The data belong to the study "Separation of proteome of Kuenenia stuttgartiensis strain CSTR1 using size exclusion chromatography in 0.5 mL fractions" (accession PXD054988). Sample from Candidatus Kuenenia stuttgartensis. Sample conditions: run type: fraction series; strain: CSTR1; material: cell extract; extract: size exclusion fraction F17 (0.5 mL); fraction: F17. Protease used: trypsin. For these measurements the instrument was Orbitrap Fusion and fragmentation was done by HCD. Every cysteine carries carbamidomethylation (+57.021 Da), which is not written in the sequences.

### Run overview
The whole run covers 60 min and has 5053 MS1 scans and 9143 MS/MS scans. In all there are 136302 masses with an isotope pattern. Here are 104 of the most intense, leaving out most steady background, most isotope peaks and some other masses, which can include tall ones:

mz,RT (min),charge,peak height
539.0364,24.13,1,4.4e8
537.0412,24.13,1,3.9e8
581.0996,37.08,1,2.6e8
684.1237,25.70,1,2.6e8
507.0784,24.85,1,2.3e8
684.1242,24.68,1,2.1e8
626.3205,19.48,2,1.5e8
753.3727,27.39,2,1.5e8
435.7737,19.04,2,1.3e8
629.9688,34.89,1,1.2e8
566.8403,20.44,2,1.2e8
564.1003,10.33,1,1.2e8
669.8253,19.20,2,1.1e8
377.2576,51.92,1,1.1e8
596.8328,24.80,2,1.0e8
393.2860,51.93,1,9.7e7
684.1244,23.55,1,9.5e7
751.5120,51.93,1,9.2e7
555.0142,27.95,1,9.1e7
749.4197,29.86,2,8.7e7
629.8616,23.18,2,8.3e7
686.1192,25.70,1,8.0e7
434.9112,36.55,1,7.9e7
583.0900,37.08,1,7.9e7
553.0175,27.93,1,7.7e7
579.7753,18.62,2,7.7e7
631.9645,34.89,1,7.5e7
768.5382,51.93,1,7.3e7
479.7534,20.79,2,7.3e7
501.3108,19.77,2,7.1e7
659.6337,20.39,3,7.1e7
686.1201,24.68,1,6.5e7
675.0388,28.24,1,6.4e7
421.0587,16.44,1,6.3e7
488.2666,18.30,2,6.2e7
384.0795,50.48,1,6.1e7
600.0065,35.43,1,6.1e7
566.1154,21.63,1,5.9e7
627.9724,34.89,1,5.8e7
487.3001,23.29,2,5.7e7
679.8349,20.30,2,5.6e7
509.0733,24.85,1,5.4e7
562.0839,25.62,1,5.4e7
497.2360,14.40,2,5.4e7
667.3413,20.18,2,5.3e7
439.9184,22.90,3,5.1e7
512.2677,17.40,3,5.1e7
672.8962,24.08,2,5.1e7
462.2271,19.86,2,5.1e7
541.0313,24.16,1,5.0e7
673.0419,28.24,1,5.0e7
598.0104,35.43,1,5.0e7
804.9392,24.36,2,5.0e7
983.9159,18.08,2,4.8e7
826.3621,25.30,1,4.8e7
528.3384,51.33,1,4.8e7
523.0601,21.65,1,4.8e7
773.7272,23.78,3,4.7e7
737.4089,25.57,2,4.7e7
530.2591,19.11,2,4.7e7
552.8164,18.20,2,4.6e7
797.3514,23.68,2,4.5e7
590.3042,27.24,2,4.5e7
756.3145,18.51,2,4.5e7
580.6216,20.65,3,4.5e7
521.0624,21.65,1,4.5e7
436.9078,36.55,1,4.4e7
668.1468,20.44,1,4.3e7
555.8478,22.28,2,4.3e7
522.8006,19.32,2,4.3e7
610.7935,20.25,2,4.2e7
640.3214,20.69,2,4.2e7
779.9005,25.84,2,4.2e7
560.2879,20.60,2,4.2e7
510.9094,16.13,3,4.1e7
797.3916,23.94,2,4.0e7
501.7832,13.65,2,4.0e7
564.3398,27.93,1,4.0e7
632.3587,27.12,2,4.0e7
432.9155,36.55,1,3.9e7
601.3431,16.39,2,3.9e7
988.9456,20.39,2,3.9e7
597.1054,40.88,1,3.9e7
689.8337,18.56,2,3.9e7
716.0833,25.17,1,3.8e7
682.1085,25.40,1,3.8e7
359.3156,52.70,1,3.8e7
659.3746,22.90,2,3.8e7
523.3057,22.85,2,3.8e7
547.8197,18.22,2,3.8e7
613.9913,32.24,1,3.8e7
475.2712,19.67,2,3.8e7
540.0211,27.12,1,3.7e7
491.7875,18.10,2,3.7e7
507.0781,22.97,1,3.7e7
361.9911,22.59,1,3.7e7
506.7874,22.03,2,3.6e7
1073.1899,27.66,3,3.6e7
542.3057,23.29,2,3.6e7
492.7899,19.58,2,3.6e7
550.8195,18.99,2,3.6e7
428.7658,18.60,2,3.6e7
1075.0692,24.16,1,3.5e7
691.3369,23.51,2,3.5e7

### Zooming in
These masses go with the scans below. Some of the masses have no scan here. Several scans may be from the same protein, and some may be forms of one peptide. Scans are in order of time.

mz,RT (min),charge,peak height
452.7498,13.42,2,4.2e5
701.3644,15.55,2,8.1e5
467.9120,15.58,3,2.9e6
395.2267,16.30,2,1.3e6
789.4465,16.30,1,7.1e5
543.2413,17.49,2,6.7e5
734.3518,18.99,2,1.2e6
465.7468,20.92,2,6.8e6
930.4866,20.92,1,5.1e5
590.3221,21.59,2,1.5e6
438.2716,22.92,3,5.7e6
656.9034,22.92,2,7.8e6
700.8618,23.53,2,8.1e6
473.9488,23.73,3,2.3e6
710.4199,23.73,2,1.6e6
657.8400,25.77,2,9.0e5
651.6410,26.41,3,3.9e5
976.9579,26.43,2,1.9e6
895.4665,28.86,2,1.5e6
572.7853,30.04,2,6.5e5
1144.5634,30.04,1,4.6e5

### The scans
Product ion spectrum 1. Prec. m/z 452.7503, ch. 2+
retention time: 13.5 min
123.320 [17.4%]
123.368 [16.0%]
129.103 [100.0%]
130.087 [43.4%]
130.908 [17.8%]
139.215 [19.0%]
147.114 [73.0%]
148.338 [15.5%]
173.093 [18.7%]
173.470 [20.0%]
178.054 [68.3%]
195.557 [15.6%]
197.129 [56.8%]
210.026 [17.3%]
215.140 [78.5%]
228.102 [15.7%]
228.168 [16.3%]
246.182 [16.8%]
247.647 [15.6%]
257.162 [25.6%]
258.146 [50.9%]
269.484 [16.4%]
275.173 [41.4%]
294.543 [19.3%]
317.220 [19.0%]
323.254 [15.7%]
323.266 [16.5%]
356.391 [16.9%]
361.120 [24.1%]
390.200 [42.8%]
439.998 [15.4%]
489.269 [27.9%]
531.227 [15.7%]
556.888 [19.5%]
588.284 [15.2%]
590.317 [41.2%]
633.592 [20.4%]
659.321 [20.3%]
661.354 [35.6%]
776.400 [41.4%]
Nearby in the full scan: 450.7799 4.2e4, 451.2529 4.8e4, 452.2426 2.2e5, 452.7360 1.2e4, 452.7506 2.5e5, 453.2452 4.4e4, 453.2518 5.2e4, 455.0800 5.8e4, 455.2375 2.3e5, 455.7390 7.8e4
Possible peptides:
* KNDMVAVK [75%]
Peak assignments:
- 129.103: y1-H2O
- 147.114: y1
- 130.087: y1-NH3
- 776.400: y7
- 659.321: b6
- 317.220: y3
- 246.182: y2
- 588.284: b5
Probable co-eluting peptide: ELATVDQK (2+), giving y2 275.173, y3 390.200, y4 489.269, y5 590.317, y6 661.354

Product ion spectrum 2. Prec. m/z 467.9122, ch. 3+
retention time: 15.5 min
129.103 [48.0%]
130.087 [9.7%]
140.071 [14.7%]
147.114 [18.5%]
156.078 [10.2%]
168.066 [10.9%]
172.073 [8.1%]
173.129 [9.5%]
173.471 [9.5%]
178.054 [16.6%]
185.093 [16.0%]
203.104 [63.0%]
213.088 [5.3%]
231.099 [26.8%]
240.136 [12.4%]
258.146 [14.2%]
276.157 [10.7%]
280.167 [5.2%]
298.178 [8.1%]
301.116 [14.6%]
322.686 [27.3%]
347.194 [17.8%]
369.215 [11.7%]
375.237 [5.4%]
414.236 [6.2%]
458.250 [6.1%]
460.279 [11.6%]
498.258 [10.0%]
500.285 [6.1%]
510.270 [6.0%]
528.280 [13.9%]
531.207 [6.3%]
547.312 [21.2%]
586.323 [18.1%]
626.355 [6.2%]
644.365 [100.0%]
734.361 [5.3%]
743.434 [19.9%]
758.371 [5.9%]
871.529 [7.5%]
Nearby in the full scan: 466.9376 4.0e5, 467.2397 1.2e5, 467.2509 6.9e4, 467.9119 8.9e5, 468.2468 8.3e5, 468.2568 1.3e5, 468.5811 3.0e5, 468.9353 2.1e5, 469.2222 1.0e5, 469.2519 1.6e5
Possible peptides:
* TENGEKVPSLAEK [99%]
Peak assignments:
- 644.365: y6
- 203.104: a2
- 129.103: y1-H2O
- 322.686: y6²⁺
- 231.099: b2
- 547.312: y5
- 743.434: y7
- 147.114: y1
- 586.323: y11²⁺
- 347.194: y3
- 185.093: internal PS
- 301.116: internal ENG
- 258.146: y2-H2O
- 528.280: b10²⁺
- 369.215: internal PSLA
- 460.279: y4
- 276.157: y2
- 498.258: internal PSLAE
- 130.087: y1-NH3
- 172.073: internal NG
- 298.178: internal PSL
- 871.529: y8
- 531.207: b5
- 414.236: internal GEKV
- 626.355: y6-H2O
- 758.371: b7
- 213.088: b2-H2O
- 280.167: internal PSL-H2O

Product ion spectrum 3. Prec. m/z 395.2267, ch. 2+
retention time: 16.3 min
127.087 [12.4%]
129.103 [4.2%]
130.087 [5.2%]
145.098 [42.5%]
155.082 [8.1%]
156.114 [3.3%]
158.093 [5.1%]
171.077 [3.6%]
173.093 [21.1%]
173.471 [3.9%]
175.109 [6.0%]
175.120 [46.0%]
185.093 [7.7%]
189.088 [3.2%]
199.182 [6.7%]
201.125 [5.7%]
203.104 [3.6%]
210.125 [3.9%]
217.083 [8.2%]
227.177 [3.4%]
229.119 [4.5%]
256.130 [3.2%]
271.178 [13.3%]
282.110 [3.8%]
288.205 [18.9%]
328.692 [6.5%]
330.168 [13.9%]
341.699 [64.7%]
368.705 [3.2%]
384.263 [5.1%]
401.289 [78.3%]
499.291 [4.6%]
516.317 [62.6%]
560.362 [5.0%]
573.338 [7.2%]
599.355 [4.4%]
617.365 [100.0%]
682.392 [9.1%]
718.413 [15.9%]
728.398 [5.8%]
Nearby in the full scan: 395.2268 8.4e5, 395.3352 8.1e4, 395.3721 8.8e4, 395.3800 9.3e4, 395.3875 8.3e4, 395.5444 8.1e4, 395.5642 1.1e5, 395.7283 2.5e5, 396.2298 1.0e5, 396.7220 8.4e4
Possible peptides:
* ATTDLIR [99%]
Peak assignments:
- 617.365: y5
- 401.289: y3
- 516.317: y4
- 175.120: y1
- 145.098: a2
- 173.093: b2
- 288.205: y2
- 718.413: y6
- 330.168: internal TDL
- 271.178: y2-NH3
- 217.083: internal TD
- 155.082: b2-H2O
- 185.093: internal TT-H2O
- 199.182: internal LI-CO
- 175.109: internal TT-CO
- 201.125: internal DL-CO
- 158.093: y1-NH3
- 384.263: y3-NH3
- 499.291: y4-NH3
- 229.119: internal DL
- 599.355: y5-H2O
- 203.104: internal TT
- 227.177: internal LI
- 189.088: internal TD-CO
- 256.130: b3-H2O

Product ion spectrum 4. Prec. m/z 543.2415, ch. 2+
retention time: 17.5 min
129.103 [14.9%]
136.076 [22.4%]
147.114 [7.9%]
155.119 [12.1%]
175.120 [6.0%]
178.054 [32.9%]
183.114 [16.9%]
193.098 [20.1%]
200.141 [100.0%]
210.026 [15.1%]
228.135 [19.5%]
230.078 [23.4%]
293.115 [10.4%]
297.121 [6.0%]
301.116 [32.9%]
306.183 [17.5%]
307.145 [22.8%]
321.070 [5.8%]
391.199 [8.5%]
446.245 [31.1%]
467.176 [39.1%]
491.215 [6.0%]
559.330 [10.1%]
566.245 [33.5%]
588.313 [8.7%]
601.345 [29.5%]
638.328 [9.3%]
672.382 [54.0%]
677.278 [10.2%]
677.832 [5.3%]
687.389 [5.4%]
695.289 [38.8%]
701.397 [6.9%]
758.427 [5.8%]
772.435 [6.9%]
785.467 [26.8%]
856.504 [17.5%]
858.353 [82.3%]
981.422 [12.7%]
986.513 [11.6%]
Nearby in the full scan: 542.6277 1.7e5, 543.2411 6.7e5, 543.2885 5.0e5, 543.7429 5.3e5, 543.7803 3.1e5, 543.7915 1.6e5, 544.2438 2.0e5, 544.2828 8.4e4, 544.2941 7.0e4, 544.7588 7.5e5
Possible peptides:
* NLYEVCCK [99%]
Peak assignments:
- 200.141: a2
- 858.353: y6
- 467.176: y3
- 695.289: y5
- 566.245: y4
- 307.145: y2
- 136.076: immonium Y
- 228.135: b2
- 129.103: y1-H2O
- 293.115: internal YE
- 677.278: y5-H2O
- 391.199: b3
- 147.114: y1
- 321.070: internal CC

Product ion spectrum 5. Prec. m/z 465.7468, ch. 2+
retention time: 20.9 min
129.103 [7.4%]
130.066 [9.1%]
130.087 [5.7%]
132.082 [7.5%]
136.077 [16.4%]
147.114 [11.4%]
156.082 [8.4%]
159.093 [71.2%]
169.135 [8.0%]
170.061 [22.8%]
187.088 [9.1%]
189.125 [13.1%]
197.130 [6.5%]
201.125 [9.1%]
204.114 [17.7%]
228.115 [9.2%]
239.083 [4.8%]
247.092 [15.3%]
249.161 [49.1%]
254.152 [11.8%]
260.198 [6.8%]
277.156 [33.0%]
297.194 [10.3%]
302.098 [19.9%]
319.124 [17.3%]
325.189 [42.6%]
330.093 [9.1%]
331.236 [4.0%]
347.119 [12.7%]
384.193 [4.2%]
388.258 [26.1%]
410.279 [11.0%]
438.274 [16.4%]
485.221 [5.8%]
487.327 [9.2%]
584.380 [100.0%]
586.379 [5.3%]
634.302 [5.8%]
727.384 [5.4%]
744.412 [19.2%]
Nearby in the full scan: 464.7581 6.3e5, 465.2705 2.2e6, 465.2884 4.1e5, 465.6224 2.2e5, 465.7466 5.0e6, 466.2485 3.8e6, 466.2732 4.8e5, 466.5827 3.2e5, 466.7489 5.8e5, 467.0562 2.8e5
Possible peptides:
* WCPVGAIK [99%]
Peak assignments:
- 584.380: y6
- 159.093: immonium W
- 325.189: internal PVGA
- 388.258: y4
- 744.412: y7
- 319.124: a2
- 438.274: internal PVGAI
- 347.119: b2
- 254.152: internal PVG
- 147.114: y1
- 487.327: y5
- 169.135: internal PV-CO
- 129.103: y1-H2O
- 260.198: y2
- 197.130: internal PV
- 130.087: y1-NH3
- 727.384: y7-NH3
- 331.236: y3

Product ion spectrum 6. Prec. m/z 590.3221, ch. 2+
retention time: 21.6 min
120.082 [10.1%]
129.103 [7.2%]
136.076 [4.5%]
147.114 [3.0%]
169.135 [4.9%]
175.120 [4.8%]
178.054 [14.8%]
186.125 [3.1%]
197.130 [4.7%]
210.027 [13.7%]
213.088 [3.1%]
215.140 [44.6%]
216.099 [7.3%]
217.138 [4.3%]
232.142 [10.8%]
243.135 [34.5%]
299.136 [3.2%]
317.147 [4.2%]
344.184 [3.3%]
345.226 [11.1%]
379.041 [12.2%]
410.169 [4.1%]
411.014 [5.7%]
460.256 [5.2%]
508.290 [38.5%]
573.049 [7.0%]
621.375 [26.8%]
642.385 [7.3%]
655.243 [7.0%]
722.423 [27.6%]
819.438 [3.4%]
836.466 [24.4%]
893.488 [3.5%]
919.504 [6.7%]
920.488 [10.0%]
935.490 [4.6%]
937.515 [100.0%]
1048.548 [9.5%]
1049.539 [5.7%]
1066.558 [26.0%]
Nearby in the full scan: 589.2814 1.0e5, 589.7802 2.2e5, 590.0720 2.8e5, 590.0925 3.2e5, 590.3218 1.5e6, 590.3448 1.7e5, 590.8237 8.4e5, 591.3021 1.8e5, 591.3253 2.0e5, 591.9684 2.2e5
Possible peptides:
* IETNTLYLGR [99%]
Peak assignments:
- 937.515: y8
- 215.140: a2
- 508.290: y4
- 243.135: b2
- 722.423: y6
- 621.375: y5
- 1066.558: y9
- 836.466: y7
- 345.226: y3
- 232.142: y2
- 920.488: y8-NH3
- 1048.548: y9-H2O
- 216.099: internal TN
- 919.504: y8-H2O
- 1049.539: y9-NH3
- 460.256: y8-H2O²⁺
- 175.120: y1
- 136.076: immonium Y
- 317.147: internal TNT
- 819.438: y7-NH3
- 344.184: b3
- 299.136: internal TNT-H2O

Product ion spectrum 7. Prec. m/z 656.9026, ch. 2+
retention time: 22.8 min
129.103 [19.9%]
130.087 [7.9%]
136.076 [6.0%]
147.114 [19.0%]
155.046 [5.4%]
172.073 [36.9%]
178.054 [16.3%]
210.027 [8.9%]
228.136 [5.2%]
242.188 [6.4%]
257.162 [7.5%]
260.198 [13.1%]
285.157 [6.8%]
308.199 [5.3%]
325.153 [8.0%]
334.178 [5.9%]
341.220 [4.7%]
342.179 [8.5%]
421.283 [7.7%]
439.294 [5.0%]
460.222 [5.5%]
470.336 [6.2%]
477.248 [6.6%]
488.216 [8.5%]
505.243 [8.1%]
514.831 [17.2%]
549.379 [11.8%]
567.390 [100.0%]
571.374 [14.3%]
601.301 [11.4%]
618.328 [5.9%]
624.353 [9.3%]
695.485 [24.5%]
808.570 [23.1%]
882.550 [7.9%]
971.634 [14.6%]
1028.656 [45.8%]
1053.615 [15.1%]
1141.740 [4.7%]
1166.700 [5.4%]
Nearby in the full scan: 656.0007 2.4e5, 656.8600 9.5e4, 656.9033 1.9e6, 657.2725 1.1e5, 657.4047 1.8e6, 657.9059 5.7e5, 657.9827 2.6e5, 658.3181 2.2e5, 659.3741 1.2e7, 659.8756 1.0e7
Possible peptides:
* GNIGYLKPPIIK [99%]
Peak assignments:
- 567.390: y5
- 1028.656: y9
- 172.073: b2
- 695.485: y6
- 808.570: y7
- 129.103: y1-H2O
- 147.114: y1
- 514.831: y9²⁺
- 1053.615: b10
- 971.634: y8
- 571.374: y10²⁺
- 260.198: y2
- 601.301: b6-NH3
- 488.216: b5-NH3
- 342.179: b4
- 505.243: b5
- 325.153: b4-NH3
- 130.087: y1-NH3
- 421.283: internal PPII
- 257.162: a3
- 285.157: b3
- 477.248: a5
- 242.188: y2-H2O
- 470.336: y4
- 136.076: immonium Y
- 334.178: internal IGY
- 618.328: b6
- 1166.700: b11
- 155.046: b2-NH3
- 308.199: internal PPI
- 228.136: internal NI
- 1141.740: y10

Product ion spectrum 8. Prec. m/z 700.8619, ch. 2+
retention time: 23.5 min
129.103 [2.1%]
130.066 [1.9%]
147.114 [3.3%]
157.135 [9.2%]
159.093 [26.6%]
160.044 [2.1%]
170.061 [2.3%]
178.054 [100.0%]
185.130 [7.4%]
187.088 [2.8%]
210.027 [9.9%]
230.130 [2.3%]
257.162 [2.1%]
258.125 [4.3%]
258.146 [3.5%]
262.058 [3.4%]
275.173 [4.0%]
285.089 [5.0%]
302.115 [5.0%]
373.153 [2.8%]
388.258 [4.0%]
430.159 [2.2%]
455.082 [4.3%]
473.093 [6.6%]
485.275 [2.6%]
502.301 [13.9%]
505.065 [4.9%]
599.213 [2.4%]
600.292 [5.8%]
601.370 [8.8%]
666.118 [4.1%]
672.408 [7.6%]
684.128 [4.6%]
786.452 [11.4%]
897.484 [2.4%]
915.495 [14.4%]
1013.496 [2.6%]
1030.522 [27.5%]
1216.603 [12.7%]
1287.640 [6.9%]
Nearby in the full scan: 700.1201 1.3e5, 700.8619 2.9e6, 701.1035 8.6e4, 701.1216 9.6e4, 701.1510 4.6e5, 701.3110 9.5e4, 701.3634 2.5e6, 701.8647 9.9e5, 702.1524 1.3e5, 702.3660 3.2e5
Possible peptides:
* IAWDENAVNLQK [99%]
Peak assignments:
- 1030.522: y9
- 159.093: immonium W
- 915.495: y8
- 502.301: y4
- 1216.603: y10
- 786.452: y7
- 157.135: a2
- 601.370: y5
- 672.408: y6
- 185.130: b2
- 1287.640: y11
- 600.292: y10-NH3²⁺
- 302.115: internal WD
- 258.125: internal AW
- 275.173: y2
- 388.258: y3
- 258.146: y2-NH3
- 147.114: y1
- 373.153: internal AWD
- 1013.496: y9-NH3
- 485.275: y4-NH3
- 897.484: y8-H2O
- 230.130: internal AW-CO
- 430.159: internal DENA
- 257.162: y2-H2O
- 129.103: y1-H2O

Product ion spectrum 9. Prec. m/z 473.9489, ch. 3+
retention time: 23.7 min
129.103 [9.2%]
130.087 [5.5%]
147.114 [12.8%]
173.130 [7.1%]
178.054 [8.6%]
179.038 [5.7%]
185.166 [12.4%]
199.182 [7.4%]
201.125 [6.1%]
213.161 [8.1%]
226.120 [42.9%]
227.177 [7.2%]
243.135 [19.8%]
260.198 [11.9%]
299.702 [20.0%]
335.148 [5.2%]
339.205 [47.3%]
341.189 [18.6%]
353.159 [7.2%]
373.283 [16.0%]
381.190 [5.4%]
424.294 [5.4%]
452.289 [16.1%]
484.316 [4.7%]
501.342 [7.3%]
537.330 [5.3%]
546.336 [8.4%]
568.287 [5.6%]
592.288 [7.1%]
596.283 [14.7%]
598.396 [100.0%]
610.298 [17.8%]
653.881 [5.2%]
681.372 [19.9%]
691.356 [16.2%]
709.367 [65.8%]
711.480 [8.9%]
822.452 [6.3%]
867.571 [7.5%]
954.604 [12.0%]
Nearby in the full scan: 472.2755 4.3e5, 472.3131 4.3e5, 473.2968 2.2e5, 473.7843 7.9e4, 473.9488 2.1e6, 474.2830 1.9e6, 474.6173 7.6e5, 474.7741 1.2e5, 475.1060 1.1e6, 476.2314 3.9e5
Possible peptides:
* LSQHSGVIPQILK [99%]
Peak assignments:
- 598.396: y5
- 709.367: b7
- 339.205: internal IPQ
- 226.120: internal PQ
- 299.702: y5²⁺
- 681.372: a7
- 610.298: b6
- 691.356: b7-H2O
- 452.289: internal IPQI
- 373.283: y3
- 147.114: y1
- 185.166: internal VI-CO
- 954.604: y9
- 260.198: y2
- 129.103: y1-H2O
- 711.480: y6
- 546.336: y10²⁺
- 213.161: internal VI
- 867.571: y8
- 199.182: internal IL-CO
- 501.342: y4
- 353.159: internal SQH
- 227.177: internal IL
- 592.288: b6-H2O
- 173.130: a2
- 822.452: b8
- 201.125: b2
- 130.087: y1-NH3
- 381.190: internal HSGV
- 537.330: y10-H2O²⁺
- 335.148: internal SQH-H2O
- 653.881: y12²⁺
- 484.316: y4-NH3

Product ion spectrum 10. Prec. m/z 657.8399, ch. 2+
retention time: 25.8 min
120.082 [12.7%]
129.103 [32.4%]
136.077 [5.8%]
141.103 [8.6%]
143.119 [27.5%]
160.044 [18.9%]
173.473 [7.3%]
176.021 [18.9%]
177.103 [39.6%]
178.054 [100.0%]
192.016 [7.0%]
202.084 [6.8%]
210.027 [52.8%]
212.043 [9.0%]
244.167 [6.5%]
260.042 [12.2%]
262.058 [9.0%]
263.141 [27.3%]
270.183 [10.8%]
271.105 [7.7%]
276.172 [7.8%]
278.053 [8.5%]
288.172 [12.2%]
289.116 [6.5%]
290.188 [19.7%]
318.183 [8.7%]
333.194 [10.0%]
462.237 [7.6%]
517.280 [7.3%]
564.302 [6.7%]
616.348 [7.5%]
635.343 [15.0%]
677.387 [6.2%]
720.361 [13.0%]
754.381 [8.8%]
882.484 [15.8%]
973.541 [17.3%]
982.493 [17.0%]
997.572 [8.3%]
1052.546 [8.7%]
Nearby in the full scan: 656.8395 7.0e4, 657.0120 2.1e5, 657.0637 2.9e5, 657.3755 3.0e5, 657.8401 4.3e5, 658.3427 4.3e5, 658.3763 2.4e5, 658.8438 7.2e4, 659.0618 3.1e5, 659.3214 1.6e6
Possible peptides: unknown

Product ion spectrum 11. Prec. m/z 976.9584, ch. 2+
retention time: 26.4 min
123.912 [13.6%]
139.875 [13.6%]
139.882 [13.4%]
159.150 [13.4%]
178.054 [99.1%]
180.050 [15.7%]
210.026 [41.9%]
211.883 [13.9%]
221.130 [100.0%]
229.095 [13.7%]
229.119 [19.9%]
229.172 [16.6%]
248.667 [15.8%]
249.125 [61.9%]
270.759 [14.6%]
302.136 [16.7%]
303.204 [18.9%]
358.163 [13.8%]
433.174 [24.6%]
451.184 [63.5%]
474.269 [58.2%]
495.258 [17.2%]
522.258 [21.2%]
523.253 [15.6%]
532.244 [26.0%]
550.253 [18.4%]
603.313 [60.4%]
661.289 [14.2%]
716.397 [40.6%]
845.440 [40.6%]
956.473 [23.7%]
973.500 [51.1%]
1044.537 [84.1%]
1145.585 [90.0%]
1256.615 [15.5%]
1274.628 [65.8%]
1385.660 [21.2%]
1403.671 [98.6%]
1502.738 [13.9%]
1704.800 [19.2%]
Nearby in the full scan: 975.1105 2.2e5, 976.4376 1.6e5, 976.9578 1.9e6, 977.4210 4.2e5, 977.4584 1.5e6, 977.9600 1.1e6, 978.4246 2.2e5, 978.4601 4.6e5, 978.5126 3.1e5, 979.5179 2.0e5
Possible peptides:
* TFSDVEETAQEIEGNGVK [99%]
Peak assignments:
- 221.130: a2
- 1403.671: y13
- 1145.585: y11
- 1044.537: y10
- 1274.628: y12
- 451.184: b4
- 249.125: b2
- 603.313: y6
- 474.269: y5
- 973.500: y9
- 845.440: y8
- 716.397: y7
- 532.244: b5-H2O
- 433.174: b4-H2O
- 956.473: y9-NH3
- 522.258: a5
- 1385.660: y13-H2O
- 229.119: internal VE
- 1704.800: y16
- 303.204: y3
- 550.253: b5
- 302.136: internal SDV
- 1256.615: y12-H2O
- 661.289: b6-H2O
- 1502.738: y14
- 358.163: internal VEE
- 229.095: internal GNG

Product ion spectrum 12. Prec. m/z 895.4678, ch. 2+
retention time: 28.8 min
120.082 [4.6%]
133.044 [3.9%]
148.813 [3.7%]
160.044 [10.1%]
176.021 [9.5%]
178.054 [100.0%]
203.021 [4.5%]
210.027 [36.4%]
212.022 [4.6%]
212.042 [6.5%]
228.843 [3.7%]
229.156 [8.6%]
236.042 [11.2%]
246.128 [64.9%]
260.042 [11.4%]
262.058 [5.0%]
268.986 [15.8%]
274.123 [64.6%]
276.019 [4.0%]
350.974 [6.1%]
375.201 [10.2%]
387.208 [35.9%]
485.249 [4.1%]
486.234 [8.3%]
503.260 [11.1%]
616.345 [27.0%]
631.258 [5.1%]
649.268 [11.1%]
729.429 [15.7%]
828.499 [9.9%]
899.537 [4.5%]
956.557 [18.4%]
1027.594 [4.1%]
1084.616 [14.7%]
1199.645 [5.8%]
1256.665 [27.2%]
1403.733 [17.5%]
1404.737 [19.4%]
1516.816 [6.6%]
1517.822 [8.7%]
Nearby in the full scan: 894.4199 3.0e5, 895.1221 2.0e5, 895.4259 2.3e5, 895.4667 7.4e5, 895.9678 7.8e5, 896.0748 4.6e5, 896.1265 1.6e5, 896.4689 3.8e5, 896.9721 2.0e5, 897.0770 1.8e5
Possible peptides: unidentified

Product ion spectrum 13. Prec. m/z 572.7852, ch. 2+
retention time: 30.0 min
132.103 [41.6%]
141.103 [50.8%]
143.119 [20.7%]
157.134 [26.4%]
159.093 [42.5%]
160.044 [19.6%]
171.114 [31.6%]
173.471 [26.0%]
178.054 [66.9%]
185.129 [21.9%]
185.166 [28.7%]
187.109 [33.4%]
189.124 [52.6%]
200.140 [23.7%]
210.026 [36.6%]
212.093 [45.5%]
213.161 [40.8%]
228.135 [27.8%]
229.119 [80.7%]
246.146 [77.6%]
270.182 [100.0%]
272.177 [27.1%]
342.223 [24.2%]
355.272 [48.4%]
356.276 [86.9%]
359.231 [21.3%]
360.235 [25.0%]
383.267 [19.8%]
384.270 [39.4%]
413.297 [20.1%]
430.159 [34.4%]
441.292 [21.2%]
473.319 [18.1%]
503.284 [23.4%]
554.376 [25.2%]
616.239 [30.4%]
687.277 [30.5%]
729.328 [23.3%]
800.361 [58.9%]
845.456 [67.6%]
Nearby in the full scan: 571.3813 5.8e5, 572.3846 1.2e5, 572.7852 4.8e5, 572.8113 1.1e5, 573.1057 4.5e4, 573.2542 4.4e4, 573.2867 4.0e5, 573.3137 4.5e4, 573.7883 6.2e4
Compared with scan 8, the neutral mass is about 256.15 Da lighter. Recurring here: that scan's b2. Moved by the same mass: that scan's y3 to 132.103 (y1 here), y4 to 246.146 (y2 here).
Possible peptides:
* IAWDENAVNL [99%]
Peak assignments:
- 229.119: y2-NH3
- 246.146: y2
- 800.361: b7
- 159.093: immonium W
- 132.103: y1
- 430.159: internal DENA
- 228.135: y2-H2O
- 157.134: a2
- 729.328: b6
- 185.129: b2

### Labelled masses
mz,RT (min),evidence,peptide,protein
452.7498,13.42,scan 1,KNDMVAVK (uncertain),"Conserved hypothetical iron sulfur protein (Q1Q2E9), if the peptide is right"
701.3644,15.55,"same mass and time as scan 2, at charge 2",TENGEKVPSLAEK,Conserved hypothetical iron sulfur protein (Q1Q2E9)
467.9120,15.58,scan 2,TENGEKVPSLAEK,Conserved hypothetical iron sulfur protein (Q1Q2E9)
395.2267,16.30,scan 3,ATTDLIR,Conserved hypothetical iron sulfur protein (Q1Q2E9)
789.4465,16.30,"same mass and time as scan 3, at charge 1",ATTDLIR,Conserved hypothetical iron sulfur protein (Q1Q2E9)
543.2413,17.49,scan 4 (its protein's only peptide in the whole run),NLYEVCCK,DUF5615 domain-containing protein (Q1PX34) (rests on one peptide)
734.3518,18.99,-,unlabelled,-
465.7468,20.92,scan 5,WCPVGAIK,Conserved hypothetical iron sulfur protein (Q1Q2E9)
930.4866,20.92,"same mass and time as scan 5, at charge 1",WCPVGAIK,Conserved hypothetical iron sulfur protein (Q1Q2E9)
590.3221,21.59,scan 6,IETNTLYLGR,Conserved hypothetical iron sulfur protein (Q1Q2E9)
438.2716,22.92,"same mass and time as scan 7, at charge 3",GNIGYLKPPIIK,Conserved hypothetical iron sulfur protein (Q1Q2E9)
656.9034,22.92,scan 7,GNIGYLKPPIIK,Conserved hypothetical iron sulfur protein (Q1Q2E9)
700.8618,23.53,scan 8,IAWDENAVNLQK,Conserved hypothetical iron sulfur protein (Q1Q2E9)
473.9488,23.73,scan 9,LSQHSGVIPQILK,Conserved hypothetical iron sulfur protein (Q1Q2E9)
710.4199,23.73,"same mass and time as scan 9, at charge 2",LSQHSGVIPQILK,Conserved hypothetical iron sulfur protein (Q1Q2E9)
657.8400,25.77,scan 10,unlabelled,-
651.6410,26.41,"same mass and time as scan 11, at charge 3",TFSDVEETAQEIEGNGVK,fabG
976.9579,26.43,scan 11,TFSDVEETAQEIEGNGVK,fabG
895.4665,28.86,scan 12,unlabelled,-
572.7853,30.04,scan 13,IAWDENAVNL,Conserved hypothetical iron sulfur protein (Q1Q2E9)
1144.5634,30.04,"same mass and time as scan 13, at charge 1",IAWDENAVNL,Conserved hypothetical iron sulfur protein (Q1Q2E9)

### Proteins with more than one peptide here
- Scans 2, 3, 5, 6, 7, 8, 9 and 13: 8 peptides of Conserved hypothetical iron sulfur protein (KsCSTR_18960, Q1Q2E9, Kuenenia stuttgartiensis). These scans cover residues 10-22, 52-63, 79-88, 181-193, 205-212, 242-253 and 311-317 of its 357 residues. Scan 1 may belong here too.